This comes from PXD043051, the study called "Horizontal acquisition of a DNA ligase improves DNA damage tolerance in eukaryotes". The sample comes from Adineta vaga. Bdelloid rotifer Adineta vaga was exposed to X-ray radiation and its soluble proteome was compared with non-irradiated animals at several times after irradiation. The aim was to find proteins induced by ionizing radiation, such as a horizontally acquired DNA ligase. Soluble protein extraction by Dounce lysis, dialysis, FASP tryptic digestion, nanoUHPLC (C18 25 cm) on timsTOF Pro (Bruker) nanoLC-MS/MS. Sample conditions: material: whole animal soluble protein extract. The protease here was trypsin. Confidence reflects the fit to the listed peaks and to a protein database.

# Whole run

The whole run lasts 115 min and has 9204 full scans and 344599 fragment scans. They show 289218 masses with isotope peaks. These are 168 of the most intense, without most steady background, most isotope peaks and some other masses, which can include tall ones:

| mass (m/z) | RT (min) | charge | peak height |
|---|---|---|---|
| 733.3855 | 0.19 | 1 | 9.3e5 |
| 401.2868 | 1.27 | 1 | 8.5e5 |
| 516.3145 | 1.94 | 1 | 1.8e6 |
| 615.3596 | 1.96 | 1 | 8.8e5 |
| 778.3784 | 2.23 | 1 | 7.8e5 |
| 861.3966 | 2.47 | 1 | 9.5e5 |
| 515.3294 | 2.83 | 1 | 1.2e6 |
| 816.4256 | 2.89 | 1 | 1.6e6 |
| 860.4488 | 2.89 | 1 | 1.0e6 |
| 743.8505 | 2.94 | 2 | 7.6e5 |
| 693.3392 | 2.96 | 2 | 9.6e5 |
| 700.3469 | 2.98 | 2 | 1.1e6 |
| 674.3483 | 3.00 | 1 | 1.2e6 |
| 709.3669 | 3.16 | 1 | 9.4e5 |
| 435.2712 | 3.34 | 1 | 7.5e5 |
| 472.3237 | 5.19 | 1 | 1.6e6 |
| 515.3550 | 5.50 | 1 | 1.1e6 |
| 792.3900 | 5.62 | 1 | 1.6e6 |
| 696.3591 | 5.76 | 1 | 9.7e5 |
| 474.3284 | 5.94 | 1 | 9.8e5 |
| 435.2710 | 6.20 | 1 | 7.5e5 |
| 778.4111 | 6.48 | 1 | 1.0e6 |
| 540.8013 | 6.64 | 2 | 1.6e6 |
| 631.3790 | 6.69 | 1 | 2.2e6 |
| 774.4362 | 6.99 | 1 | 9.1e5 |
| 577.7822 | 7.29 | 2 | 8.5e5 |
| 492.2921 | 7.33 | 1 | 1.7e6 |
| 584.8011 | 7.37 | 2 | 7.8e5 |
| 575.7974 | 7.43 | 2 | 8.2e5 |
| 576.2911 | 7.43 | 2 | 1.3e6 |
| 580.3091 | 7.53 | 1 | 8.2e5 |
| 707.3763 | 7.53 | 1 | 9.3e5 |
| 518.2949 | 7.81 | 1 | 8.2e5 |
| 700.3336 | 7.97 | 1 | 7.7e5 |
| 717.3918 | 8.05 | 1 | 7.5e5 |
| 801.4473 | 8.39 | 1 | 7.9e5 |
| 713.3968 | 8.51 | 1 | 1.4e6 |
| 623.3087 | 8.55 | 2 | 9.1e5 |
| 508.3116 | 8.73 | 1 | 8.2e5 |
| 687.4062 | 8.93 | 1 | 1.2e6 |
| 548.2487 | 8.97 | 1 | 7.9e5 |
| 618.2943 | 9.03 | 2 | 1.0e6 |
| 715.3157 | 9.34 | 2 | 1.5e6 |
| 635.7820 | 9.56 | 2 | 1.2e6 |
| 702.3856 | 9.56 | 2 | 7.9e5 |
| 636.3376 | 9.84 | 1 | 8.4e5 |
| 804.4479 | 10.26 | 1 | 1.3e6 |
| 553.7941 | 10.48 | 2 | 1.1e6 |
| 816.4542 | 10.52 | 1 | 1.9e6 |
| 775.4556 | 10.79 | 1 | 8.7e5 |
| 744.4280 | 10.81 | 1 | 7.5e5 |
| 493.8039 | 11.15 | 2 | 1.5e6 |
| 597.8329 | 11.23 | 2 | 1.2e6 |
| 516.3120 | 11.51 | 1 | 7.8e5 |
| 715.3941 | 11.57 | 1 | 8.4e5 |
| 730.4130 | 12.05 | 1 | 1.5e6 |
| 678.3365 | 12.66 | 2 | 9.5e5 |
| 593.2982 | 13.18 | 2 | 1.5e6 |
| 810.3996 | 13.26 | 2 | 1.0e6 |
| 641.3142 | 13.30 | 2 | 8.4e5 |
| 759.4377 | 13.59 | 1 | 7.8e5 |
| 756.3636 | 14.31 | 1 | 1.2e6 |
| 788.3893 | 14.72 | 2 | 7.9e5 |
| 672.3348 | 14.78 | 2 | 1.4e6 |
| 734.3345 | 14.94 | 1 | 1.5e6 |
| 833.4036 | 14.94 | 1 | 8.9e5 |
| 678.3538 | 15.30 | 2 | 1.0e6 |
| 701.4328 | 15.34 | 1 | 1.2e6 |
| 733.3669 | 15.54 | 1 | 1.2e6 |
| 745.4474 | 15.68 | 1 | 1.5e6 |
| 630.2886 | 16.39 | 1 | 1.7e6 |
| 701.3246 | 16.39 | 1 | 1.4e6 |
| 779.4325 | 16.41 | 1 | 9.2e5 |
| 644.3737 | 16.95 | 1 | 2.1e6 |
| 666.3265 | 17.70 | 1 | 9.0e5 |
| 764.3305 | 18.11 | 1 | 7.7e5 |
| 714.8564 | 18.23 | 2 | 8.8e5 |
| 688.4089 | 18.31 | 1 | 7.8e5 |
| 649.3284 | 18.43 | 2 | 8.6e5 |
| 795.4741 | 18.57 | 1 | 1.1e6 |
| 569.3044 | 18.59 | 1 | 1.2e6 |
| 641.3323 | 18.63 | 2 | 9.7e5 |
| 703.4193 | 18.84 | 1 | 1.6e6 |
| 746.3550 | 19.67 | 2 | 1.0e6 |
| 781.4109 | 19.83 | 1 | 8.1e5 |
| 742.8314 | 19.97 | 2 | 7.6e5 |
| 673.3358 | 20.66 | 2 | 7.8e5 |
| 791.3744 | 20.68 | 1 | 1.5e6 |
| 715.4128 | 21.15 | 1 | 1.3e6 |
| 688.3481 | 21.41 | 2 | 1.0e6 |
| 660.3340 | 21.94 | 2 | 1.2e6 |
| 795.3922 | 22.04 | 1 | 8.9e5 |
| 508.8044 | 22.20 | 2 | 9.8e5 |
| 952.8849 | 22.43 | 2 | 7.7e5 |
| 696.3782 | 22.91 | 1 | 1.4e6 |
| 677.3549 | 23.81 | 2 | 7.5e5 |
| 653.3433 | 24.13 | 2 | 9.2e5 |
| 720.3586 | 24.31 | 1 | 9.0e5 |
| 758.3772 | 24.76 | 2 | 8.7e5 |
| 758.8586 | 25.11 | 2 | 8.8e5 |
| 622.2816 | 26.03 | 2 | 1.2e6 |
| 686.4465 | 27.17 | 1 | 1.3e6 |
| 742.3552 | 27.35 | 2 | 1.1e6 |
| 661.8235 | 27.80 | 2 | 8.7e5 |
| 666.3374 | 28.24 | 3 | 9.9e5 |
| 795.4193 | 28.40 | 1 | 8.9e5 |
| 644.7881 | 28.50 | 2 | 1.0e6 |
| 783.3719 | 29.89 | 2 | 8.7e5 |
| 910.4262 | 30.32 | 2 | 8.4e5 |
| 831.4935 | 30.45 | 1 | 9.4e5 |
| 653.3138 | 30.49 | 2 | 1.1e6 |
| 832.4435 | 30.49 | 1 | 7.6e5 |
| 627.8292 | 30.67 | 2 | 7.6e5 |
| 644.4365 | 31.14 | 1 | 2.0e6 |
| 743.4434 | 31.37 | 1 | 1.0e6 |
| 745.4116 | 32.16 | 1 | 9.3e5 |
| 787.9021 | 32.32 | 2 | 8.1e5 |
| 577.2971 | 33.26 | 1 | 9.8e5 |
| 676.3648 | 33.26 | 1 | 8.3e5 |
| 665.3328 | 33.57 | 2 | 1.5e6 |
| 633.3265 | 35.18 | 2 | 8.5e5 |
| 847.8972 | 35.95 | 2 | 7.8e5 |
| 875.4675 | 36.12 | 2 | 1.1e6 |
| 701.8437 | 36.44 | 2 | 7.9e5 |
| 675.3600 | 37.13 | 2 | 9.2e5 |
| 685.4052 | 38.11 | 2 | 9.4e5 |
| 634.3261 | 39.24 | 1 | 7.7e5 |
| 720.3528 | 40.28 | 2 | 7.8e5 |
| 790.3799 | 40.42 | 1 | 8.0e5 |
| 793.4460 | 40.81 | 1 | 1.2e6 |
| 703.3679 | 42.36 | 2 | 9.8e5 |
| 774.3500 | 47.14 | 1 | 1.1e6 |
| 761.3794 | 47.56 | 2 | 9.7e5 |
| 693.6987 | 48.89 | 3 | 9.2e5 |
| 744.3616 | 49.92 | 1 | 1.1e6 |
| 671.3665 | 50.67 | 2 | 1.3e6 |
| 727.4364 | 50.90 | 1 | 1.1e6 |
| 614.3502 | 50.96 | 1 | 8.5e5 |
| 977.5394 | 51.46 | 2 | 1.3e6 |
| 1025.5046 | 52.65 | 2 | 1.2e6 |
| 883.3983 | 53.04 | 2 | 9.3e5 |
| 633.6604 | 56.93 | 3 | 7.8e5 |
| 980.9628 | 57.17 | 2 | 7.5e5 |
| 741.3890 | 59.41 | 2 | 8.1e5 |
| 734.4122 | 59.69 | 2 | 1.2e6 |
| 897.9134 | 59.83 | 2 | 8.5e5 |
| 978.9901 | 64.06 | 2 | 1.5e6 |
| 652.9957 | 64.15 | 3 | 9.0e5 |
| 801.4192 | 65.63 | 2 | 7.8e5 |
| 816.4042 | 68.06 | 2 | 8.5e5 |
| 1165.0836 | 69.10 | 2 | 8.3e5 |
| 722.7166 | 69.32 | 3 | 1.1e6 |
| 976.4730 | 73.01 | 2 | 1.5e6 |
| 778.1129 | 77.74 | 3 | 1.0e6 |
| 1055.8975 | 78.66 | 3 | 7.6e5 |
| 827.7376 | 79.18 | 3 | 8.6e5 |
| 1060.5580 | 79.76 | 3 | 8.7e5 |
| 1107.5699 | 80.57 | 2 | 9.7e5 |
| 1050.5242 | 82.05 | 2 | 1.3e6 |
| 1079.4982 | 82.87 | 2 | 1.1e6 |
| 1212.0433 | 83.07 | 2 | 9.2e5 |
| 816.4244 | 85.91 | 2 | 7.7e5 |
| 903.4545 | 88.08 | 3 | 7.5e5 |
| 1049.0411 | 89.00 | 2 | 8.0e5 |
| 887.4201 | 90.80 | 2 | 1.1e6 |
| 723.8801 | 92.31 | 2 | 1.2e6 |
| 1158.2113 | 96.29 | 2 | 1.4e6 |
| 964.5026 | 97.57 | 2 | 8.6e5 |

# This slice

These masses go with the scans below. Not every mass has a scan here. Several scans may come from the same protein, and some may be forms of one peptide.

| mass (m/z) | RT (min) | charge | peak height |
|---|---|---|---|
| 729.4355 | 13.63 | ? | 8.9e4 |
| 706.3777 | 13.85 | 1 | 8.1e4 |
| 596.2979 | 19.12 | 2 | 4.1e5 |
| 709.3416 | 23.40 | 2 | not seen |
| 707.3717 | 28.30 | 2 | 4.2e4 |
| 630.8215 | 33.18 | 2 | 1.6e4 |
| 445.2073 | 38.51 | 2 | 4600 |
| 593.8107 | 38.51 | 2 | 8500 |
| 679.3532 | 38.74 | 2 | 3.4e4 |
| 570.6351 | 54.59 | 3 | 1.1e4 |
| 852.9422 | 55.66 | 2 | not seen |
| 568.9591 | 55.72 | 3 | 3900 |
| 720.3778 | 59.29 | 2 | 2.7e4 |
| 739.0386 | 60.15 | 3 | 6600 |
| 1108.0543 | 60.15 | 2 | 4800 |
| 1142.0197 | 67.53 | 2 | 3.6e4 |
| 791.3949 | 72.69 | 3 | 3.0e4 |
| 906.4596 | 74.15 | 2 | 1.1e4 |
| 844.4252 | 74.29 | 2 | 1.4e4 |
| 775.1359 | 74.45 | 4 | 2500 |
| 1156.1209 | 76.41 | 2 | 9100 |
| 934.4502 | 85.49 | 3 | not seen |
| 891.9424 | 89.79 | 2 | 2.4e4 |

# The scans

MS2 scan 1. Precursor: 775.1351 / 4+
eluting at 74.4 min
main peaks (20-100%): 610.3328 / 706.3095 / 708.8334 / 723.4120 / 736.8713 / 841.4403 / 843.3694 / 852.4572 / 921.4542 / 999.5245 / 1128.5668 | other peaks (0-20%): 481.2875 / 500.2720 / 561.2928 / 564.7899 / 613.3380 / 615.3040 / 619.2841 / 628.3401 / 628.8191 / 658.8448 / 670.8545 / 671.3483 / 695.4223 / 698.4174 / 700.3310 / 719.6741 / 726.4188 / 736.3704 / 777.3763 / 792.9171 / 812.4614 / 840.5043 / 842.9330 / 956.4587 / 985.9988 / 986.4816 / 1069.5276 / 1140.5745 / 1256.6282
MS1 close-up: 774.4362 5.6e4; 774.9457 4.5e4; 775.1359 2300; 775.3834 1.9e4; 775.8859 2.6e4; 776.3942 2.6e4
Suggested sequence: RPVQEIEFEQC(cam)PIMSLALLHSSNNER 0.99
Annotation: y15++ (841.44), b7+ (852.46), y7+ (843.37), b6+ (723.41), b5+ (610.33), b11++ (708.83), b8+ (999.52), y13++ isotope (736.87), y16++ (921.45), y6+ (706.31), b9+ (1128.57), y14++ (792.92), y13++ (736.37), b8++ (500.27), b10+ (1256.63), y12++ (670.85), y10+ (1140.57), y15+++ (561.29), y9+ (1069.53), y8+ (956.46), a6+ (695.42), b9++ (564.79), b10++ (628.82), y5+ (619.28), int PIMSLA (613.34), y18+++ (700.33), b4+ (481.29)

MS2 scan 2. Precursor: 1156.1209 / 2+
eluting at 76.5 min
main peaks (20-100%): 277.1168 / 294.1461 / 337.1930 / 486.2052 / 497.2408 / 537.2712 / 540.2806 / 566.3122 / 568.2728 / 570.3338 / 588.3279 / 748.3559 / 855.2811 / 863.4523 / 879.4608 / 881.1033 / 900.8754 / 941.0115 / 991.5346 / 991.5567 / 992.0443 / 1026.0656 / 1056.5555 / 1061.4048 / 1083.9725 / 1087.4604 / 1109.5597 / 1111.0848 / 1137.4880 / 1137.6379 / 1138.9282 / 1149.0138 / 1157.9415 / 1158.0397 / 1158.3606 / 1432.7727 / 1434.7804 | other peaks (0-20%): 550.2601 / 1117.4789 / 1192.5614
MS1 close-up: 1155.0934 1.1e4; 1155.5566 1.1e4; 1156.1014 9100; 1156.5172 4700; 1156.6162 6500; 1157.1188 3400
Suggested sequence: no confident match

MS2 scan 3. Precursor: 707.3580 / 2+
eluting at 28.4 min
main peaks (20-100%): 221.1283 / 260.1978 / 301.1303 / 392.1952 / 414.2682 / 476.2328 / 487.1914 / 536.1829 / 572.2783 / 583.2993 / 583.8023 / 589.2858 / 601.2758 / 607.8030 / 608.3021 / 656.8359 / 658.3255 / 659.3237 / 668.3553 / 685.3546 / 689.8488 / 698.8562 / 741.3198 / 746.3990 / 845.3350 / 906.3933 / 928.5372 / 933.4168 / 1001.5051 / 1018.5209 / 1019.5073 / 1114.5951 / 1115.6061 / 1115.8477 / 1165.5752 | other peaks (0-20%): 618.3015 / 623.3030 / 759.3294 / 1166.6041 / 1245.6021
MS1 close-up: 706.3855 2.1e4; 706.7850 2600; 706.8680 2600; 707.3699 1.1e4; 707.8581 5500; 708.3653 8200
Suggested sequence: TFFGTGGKENDLK 0.99
Annotation: y11++ isotope (583.80), y10+ (1018.52), y11++ (583.30), a2+ (221.13), y10-NH3+ (1001.51), y11+ (1165.58), y12++ (656.84), y2+ (260.20), y6+ (746.40), y5-NH3+ (601.28), y5+ (618.30)

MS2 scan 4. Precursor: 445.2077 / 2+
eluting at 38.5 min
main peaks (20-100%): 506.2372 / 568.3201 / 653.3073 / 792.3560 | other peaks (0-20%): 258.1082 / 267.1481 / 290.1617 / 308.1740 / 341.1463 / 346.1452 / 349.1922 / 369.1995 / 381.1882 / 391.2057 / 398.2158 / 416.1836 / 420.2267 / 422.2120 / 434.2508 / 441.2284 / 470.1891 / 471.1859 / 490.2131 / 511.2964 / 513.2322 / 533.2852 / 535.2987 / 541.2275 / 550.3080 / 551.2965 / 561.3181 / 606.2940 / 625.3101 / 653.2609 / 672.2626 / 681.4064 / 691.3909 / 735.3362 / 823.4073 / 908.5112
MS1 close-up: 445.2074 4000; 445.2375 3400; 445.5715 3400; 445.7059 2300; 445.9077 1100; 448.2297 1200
Suggested sequence: PGEGEAMAK 0.99
Annotation: y8+ (792.36), y7+ (735.34), y6+ (606.29), b6+ (541.23), y4+ (420.23), a6+ (513.23), int GEA (258.11), b5+ (470.19), b4+ (341.15), b7+ (672.26), y3+ (349.19)

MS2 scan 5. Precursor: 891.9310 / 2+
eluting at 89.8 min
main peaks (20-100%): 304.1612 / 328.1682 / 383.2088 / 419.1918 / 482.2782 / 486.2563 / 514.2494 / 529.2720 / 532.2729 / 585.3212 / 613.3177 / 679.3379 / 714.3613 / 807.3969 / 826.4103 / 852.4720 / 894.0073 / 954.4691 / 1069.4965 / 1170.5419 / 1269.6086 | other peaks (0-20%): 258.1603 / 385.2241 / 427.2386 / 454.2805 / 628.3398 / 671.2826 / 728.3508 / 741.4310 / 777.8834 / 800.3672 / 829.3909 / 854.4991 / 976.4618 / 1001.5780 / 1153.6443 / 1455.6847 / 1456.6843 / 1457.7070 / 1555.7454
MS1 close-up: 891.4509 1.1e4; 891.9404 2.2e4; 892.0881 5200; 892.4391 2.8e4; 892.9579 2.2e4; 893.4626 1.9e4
Suggested sequence: MPVWVTDFQFLDER 0.99
Annotation: y9+ (1170.54), b3+ (328.17), b5+ (613.32), b4+ (514.25), y13++ (826.41), a4+ (486.26), y8+ (1069.50), y10+ (1269.61), a5+ (585.32), y7+ (954.47), int PVWV (482.28), y6+ (807.40), b6+ (714.36), y2+ (304.16), int PVW (383.21), y5+ (679.34), y3+ (419.19), y4+ (532.27), y11+ isotope (1456.68), y11+ (1455.68), b8+ (976.46), b7+ (829.39), y11++ (728.35), int VWV (385.22), y12++ (777.88)

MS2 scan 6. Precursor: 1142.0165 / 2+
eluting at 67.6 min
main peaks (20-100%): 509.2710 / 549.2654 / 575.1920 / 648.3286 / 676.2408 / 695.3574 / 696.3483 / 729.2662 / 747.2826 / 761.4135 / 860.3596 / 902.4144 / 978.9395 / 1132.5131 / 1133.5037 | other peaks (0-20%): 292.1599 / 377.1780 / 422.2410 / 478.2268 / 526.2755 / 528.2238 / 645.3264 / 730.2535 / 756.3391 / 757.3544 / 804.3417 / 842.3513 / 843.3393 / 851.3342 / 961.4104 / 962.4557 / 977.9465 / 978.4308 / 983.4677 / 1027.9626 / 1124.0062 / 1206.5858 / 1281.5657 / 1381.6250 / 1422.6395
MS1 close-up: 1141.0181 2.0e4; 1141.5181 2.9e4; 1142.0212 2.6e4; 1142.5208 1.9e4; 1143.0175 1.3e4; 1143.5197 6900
Suggested sequence: PTETNTDEIENDEVWSQFK as its M+1 isotope 0.60; else NGETETKEIENDEVWSQFK 0.20
Annotation (best match): y5+ (695.36), y4+ (509.27), precursor-H2O++ (1132.51), y16++ (977.95), y10+ (1281.57), y3+ (422.24)

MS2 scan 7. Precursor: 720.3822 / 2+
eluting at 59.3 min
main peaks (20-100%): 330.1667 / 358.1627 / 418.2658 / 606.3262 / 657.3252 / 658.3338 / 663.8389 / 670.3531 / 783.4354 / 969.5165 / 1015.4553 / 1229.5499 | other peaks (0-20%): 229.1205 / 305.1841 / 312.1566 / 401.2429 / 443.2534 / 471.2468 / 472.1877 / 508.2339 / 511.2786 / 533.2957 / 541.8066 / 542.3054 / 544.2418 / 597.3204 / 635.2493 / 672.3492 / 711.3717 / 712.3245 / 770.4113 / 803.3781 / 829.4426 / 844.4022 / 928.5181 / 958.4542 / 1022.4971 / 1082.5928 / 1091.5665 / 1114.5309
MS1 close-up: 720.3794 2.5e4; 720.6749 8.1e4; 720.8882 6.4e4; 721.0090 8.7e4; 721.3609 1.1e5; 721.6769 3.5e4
Suggested sequence: IDELWLHDISAK 0.99
Annotation: y7+ (783.44), y6+ (670.35), y8+ (969.52), b3+ (358.16), y10++ (606.33), a3+ (330.17), y11++ (663.84), b5+ (657.33), y4+ (418.27), int DELW (544.24), y5+ (533.30), b4+ (471.25), b8+ (1022.50), y4-NH3+ (401.24), y9++ isotope (542.31), y9+ (1082.59), y10-H2O++ (597.32), a4+ (443.25), y3+ (305.18), b6+ (770.41), b2+ (229.12), y9++ (541.81), precursor-H2O++ (711.37)

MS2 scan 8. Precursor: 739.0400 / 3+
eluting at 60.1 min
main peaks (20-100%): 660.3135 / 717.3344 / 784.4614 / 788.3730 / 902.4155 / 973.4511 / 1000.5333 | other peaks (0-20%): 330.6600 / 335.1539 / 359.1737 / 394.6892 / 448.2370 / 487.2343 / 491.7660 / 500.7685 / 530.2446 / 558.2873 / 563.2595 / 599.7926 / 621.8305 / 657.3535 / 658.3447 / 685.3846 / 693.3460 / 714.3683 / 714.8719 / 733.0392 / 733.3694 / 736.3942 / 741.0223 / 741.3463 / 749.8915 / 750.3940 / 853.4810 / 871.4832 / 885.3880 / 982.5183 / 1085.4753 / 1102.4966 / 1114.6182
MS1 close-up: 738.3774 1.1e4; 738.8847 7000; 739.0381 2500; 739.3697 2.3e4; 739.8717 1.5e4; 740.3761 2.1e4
Suggested sequence: IKNESLVSEIEANAGPDIC(cam)R 0.99
Annotation: y6+ (717.33), y5+ (660.31), y7+ (788.37), y8+ (902.42), b9+ (1000.53), b7+ (784.46), y9+ (973.45), b6+ (685.38), precursor-NH3+++ (733.37), b13++ isotope (714.87), b12++ (657.35), b11++ (621.83), b9++ (500.77), b13++ (714.37), y10+ (1102.50), y4+ (563.26), b14++ (749.89), y3+ (448.24), y5++ (330.66), y8-NH3+ (885.39), b8+ (871.48), y10-NH3+ (1085.48), b8-H2O+ (853.48), y2+ (335.15), b9-H2O++ (491.77), b9-H2O+ (982.52), y7++ (394.69), precursor-H2O+++ (733.04), y6++ (359.17), y9++ (487.23)

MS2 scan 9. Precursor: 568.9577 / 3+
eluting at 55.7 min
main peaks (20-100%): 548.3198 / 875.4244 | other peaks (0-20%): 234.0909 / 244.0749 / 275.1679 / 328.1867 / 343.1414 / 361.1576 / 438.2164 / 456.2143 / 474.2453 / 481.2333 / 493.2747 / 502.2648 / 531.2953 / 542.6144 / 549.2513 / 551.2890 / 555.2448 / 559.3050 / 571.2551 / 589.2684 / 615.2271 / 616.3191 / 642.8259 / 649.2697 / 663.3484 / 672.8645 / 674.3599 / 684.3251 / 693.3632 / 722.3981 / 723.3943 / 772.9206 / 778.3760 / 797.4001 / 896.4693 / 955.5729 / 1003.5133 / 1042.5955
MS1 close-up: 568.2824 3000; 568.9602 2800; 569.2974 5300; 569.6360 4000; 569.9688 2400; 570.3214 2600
Suggested sequence: C(cam)TVIDIKPDDPYLR 0.99
Annotation: y7+ (875.42), y4+ (548.32), y11++ (672.86), y6+ (778.38), y8++ (502.26), b5+ (589.27), y10++ (616.32), y7++ (438.22), y5+ (663.35), a2+ (234.09), b5-H2O+ (571.26), int VID (328.19), b2-H2O+ (244.07), b4+ (474.25), y12++ (722.40), y13++ (772.92), y4-NH3+ (531.30), b3-H2O+ (343.14), b3+ (361.16), y8+ (1003.51)

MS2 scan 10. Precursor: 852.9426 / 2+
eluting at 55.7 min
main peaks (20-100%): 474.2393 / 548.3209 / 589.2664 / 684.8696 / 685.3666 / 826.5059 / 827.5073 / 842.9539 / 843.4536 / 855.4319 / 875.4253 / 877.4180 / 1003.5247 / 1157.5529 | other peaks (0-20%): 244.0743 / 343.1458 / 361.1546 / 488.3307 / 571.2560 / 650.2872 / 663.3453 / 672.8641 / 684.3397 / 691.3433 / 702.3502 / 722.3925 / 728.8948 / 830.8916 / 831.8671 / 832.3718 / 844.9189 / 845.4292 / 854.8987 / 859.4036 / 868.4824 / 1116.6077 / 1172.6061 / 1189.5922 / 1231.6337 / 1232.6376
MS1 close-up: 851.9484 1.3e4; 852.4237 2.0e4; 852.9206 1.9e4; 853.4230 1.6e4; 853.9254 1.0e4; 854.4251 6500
Same neutral mass as scan 9, in a different charge state and at about the same time. The peaks in common include scan 9's b4+, b5+, y4+, y5+, y7+, y8+, y11++ and y12++.
Suggested sequence: C(cam)TVIDIKPDDPYLR 0.99
Annotation: y4+ (548.32), y7+ (875.43), b5+ (589.27), y8+ (1003.52), b10+ (1157.55), b4+ (474.24), y5+ (663.35), b3+ (361.15), y10+ isotope (1232.64), b6+ (702.35), y9+ (1116.61), b5-H2O+ (571.26), y10+ (1231.63), b6-H2O+ (684.34), y11++ (672.86), b3-H2O+ (343.15), y12++ (722.39), b2-H2O+ (244.07)

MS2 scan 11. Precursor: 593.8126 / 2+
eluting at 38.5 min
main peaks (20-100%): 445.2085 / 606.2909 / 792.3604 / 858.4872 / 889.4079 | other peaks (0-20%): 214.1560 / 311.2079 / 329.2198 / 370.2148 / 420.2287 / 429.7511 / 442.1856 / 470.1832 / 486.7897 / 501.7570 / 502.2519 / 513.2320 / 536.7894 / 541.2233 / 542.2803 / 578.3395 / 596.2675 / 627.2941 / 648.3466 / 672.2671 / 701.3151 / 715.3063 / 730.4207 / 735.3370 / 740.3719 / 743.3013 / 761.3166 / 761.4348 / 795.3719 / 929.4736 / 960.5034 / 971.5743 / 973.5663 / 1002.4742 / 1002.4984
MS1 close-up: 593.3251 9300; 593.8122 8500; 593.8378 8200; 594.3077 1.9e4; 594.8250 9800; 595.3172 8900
Against scan 4, this peptide measures about 297.21 Da heavier. The two peak together, so the shorter may have broken off the longer in the ion source. Recurring here: that scan's y4+, y6+, y7+ and y8+.
Suggested sequence: ALLPGEGEAMAK 0.98
Annotation: y9+ (889.41), y9++ (445.21), y8+ (792.36), y6+ (606.29), y7+ (735.34), int PGEGEA (541.22), y10++ (501.76), y10+ (1002.50), y4+ (420.23)

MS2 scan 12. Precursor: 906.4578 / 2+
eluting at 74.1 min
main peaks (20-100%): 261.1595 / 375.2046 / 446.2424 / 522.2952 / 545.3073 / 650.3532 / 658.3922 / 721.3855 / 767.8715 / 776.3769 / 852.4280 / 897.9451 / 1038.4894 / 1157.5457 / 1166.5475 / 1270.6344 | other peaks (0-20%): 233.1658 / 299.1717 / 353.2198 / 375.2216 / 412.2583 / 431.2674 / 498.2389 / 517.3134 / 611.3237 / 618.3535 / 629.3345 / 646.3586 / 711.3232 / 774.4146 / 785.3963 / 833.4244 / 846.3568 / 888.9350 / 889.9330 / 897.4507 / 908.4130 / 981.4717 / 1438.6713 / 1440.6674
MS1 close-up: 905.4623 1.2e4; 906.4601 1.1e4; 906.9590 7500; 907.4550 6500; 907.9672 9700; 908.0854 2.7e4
Suggested sequence: not identified

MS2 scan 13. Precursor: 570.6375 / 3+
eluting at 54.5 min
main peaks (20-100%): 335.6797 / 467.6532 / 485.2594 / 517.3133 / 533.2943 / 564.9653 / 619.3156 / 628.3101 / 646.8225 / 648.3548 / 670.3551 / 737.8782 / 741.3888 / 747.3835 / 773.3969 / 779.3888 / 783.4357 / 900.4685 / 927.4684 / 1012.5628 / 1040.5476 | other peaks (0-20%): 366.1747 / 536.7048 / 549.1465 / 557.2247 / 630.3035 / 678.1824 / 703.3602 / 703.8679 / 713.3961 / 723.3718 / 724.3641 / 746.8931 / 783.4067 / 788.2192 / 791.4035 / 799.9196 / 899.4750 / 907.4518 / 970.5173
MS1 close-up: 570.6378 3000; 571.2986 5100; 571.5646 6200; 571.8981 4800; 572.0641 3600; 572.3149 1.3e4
Against scan 7, the neutral mass is about 270.14 Da heavier. The peaks in common include that scan's y5+, y6+ and y7+. Shifted by that mass: that scan's b3+ to 628.31 (b5+ here), b4+ to 741.39 (b6+ here), b5+ to 927.47 (b7+ here), b6+ to 1040.55 (b8+ here).
Suggested sequence: NRIDELWLHDISAK 0.99
Annotation: b6+ (741.39), y6+ (670.36), b5+ (628.31), b10++ (646.82), y7+ (783.44), y5+ (533.29), b7+ (927.47), b12-H2O++ (737.88), b8+ (1040.55), y6++ (335.68), b13-H2O++ (773.40), y8++ (485.26), precursor-NH3+++ (564.97), a8+ (1012.56), b11++ isotope (703.87), b12++ (746.89), a7+ (899.48), b6-H2O+ (723.37), b11++ (703.36), b6-NH3+ (724.36), a6+ (713.40), int LHD (366.17)

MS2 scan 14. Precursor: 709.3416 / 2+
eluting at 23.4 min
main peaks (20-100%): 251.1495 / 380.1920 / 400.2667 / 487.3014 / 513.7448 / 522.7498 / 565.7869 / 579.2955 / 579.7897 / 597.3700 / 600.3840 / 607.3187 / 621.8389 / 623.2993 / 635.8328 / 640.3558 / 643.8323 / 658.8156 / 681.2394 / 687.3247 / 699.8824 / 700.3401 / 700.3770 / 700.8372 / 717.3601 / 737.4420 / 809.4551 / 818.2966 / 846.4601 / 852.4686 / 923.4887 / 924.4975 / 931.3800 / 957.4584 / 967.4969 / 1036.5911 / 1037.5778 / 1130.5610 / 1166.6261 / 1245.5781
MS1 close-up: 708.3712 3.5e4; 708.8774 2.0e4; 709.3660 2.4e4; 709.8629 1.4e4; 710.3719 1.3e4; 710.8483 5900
Suggested sequence: TADYDDHLSKPR 0.99
Annotation: y4+ (487.30), precursor-H2O++ isotope (700.84), y6+ (737.44), precursor-H2O++ (700.34), y5+ (600.38), y9++ (565.79), y10++ (623.30), y7+ (852.47), y11++ (658.82), y8+ (967.50), b6+ (681.24), b7+ (818.30), y10+ (1245.58), int HL (251.15), y3+ (400.27), b8+ (931.38), y9+ (1130.56)

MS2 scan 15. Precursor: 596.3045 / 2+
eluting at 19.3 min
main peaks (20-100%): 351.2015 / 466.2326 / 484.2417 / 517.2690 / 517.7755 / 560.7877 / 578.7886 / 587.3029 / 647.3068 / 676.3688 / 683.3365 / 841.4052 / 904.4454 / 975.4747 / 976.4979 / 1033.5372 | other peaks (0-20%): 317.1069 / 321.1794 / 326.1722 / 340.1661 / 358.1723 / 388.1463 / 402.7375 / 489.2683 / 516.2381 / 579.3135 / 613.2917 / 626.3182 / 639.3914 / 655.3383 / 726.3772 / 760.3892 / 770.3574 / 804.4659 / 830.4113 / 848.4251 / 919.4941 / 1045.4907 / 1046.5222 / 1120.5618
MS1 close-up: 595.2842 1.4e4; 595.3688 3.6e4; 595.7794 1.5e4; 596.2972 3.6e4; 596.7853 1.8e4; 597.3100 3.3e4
Suggested sequence: no confident match

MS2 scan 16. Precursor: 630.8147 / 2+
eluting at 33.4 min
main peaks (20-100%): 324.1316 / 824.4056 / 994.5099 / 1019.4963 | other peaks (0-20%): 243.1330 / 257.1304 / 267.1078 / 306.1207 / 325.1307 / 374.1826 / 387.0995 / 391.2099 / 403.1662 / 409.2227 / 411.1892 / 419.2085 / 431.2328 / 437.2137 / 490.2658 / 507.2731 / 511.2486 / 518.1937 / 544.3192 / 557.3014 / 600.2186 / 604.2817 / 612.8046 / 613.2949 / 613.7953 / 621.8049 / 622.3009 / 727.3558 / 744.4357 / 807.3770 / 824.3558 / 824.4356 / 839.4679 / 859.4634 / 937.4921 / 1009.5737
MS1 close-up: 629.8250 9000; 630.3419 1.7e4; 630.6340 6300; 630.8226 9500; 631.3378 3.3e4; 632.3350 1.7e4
Suggested sequence: EHGIPGYNAFR 0.99
Annotation: y7+ (824.41), y9+ (994.51), b3+ (324.13), b4+ (437.21), a4+ (409.22), b3-H2O+ (306.12), precursor-NH3++ (622.30), b2+ (267.11), y4+ (507.27), int IPGY (431.23), b4-H2O+ (419.21), y6+ (727.36), precursor-H2O++ (621.80), y7-NH3+ (807.38), y8+ (937.49)

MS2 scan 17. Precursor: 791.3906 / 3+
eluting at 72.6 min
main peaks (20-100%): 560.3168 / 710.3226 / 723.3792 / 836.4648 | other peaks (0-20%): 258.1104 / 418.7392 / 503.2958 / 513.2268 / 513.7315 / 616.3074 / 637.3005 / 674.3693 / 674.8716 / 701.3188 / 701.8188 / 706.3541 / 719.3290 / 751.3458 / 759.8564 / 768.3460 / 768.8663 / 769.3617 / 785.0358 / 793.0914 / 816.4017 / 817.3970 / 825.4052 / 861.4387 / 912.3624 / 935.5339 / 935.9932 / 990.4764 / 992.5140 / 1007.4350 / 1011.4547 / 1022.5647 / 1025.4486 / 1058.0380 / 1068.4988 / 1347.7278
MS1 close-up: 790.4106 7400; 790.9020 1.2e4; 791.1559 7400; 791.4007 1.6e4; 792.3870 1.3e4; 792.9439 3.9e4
Suggested sequence: EQMNGNTHIPDLSILYGNTVR 0.90
Annotation: b13-H2O++ (710.32), y19++ (1058.04), b9-H2O+ (1007.44), y9+ (1022.56), y18++ (992.51), b13++ (719.33), y8+ (935.53), b8+ (912.36), y12+ (1347.73), b2+ (258.11), y12++ (674.37), b9++ isotope (513.73), b9++ (513.23), b18-H2O++ (990.48), b9+ (1025.45)

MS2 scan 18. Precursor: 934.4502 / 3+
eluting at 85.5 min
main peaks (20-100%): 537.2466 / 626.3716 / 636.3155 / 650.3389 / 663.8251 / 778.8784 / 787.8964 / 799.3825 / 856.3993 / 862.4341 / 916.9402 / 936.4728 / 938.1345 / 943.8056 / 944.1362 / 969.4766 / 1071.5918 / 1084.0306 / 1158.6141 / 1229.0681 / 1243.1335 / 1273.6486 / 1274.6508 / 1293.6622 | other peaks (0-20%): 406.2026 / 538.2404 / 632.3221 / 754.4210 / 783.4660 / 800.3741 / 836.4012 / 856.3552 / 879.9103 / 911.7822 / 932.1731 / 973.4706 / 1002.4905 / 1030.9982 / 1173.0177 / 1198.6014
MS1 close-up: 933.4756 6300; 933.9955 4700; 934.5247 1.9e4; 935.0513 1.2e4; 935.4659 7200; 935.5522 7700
Suggested sequence: RGEIGLQSDEIEQFETLGYVMSGSR 0.90
Annotation: y8+ (856.40), y5+ (537.25), y6+ (636.32), y7+ (799.38), y9+ (969.48), b16++ (916.94), b6+ (626.37), b7+ (754.42), y4+ (406.20), b17++ (973.47), b11+ (1198.60)

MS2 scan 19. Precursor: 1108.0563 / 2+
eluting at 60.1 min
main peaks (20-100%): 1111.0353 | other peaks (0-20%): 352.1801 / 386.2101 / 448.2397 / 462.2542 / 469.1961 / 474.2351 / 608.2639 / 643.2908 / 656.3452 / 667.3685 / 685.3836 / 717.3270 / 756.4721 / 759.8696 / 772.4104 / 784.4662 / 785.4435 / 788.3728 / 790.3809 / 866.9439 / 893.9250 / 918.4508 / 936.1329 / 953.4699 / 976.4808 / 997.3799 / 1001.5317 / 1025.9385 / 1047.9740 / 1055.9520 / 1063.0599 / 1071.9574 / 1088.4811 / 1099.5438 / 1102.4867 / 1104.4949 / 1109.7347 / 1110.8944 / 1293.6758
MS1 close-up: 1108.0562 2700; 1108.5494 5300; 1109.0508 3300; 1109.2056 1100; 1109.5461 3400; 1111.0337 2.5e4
Same neutral mass as scan 8, at another charge and at about the same time. The peaks in common include that scan's b6+, b7+, y3+, y6+, y7+ and y10+.
Suggested sequence: IKNESLVSEIEANAGPDIC(cam)R 0.90
Annotation: b7+ (784.47), b6+ (685.38), y7+ (788.37), y10+ (1102.49), precursor-NH3++ (1099.54), y3+ (448.24), b6-H2O+ (667.37), y6+ (717.33), y5-NH3+ (643.29)

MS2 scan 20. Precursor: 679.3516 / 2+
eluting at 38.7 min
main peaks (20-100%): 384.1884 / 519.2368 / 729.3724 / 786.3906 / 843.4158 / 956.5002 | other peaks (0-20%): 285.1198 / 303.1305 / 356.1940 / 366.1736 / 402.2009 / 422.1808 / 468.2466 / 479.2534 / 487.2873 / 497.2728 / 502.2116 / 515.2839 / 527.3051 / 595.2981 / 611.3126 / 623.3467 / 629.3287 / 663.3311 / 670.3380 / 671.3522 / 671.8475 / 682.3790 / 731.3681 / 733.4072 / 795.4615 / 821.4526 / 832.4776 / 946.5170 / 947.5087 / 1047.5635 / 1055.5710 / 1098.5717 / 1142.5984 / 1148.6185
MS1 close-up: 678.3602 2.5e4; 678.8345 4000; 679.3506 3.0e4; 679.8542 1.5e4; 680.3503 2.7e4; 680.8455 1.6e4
Suggested sequence: SQSVLGGPLPSC(cam)R 0.99
Annotation: y8+ (843.42), y9+ (956.50), y4+ (519.24), b4-H2O+ (384.19), y6+ (729.37), y7+ (786.39), y11+ (1142.60), b3+ (303.13), b3-H2O+ (285.12), b4+ (402.20), a5+ (487.29), y10+ (1055.57), b5-H2O+ (497.27), y4-NH3+ (502.21), b5+ (515.28), y3+ (422.18), b7-H2O+ (611.31), b7+ (629.33), b9-H2O+ (821.45), precursor-H2O++ (670.34)

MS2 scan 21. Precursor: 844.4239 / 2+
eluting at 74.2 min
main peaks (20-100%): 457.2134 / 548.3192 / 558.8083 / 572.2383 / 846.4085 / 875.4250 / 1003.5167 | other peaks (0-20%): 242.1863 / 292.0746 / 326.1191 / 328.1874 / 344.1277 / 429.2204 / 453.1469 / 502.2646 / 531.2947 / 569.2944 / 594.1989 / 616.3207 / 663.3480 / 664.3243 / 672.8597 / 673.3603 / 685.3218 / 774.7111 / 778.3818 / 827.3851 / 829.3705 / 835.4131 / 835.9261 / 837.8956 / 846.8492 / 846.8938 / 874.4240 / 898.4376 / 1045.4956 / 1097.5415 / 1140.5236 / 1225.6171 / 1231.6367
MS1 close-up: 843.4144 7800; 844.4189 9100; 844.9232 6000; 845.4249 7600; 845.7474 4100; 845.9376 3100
Relative to scan 9, the neutral mass is about 17.02 Da lighter. Shared peaks include that scan's y4+, y5+, y6+, y7+, y8+, y8++, y10++ and y11++. Shifted by that mass: that scan's b5+ to 572.24.
Suggested sequence: C(pyrocam)TVIDIKPDDPYLR 0.70
Annotation: y4+ (548.32), y7+ (875.43), b5+ (572.24), b4+ (457.21), y8+ (1003.52), y9++ (558.81), b6+ (685.32), y5+ (663.35), b10+ (1140.52), b3+ (344.13), y10++ (616.32), a4+ (429.22), y10+ (1231.64), y8++ (502.26), b3-H2O+ (326.12), precursor-H2O++ (835.41), y6+ (778.38), y11++ (672.86), y4-NH3+ (531.29), int VID (328.19), int IK (242.19)

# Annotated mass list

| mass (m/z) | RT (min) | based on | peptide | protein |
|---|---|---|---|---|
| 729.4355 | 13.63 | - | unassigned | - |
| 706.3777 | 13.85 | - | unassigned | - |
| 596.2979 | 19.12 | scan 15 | unassigned | - |
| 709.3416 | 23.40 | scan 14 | TADYDDHLSKPR | peroxidase (A0A815P6B9) |
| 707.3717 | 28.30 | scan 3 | TFFGTGGKENDLK | Uncharacterized protein (A0A813UZG6) |
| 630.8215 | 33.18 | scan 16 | EHGIPGYNAFR | peroxidase (A0A815P6B9) |
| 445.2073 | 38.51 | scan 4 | PGEGEAMAK | NF-kappa-B-activating protein C-terminal domain-containing protein (A0A815IP27) |
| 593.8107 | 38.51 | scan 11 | ALLPGEGEAMAK | NF-kappa-B-activating protein C-terminal domain-containing protein (A0A815IP27) |
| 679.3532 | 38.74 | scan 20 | SQSVLGGPLPSC(cam)R | peroxidase (A0A815P6B9) |
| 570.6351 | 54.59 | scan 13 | NRIDELWLHDISAK | peroxidase (A0A815P6B9) |
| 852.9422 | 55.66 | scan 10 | C(cam)TVIDIKPDDPYLR | peroxidase (A0A815P6B9) |
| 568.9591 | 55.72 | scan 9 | C(cam)TVIDIKPDDPYLR | peroxidase (A0A815P6B9) |
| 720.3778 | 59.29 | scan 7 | IDELWLHDISAK | peroxidase (A0A815P6B9) |
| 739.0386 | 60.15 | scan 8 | IKNESLVSEIEANAGPDIC(cam)R | Uncharacterized protein (A0A813UZG6) |
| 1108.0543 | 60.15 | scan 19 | IKNESLVSEIEANAGPDIC(cam)R | Uncharacterized protein (A0A813UZG6) |
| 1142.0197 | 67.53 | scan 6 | PTETNTDEIENDEVWSQFK as its M+1 isotope (uncertain) | - |
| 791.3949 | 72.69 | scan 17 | EQMNGNTHIPDLSILYGNTVR | a variant or close relative of peroxidase (A0A815P6B9) |
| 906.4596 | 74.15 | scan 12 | unassigned | - |
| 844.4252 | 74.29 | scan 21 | C(pyrocam)TVIDIKPDDPYLR (uncertain) | peroxidase (A0A815P6B9), if the peptide is right |
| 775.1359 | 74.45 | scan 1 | RPVQEIEFEQC(cam)PIMSLALLHSSNNER | a variant or close relative of Uncharacterized protein (A0A813UZG6) |
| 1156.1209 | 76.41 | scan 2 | unassigned | - |
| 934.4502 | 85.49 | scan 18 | RGEIGLQSDEIEQFETLGYVMSGSR | NF-kappa-B-activating protein C-terminal domain-containing protein (A0A815IP27) |
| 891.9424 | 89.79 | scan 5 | MPVWVTDFQFLDER | Uncharacterized protein (A0A813UZG6) |

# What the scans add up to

- Scans 1, 3, 5, 8 and 19: 4 peptides of Uncharacterized protein (IZO911_LOCUS9197, A0A813UZG6, Adineta steineri) or of its close relatives.
- Scans 4, 11 and 18: 3 peptides of NF-kappa-B-activating protein C-terminal domain-containing protein (EDS130_LOCUS34382, A0A815IP27, Adineta ricciae). These scans cover residues 226-237 and 248-272 of its 325 residues.
- Scans 7, 9, 10, 13, 14, 16, 17 and 20: 7 peptides of peroxidase (XAT740_LOCUS36522, A0A815P6B9, Adineta ricciae) or of its close relatives. Scan 21 may belong here too.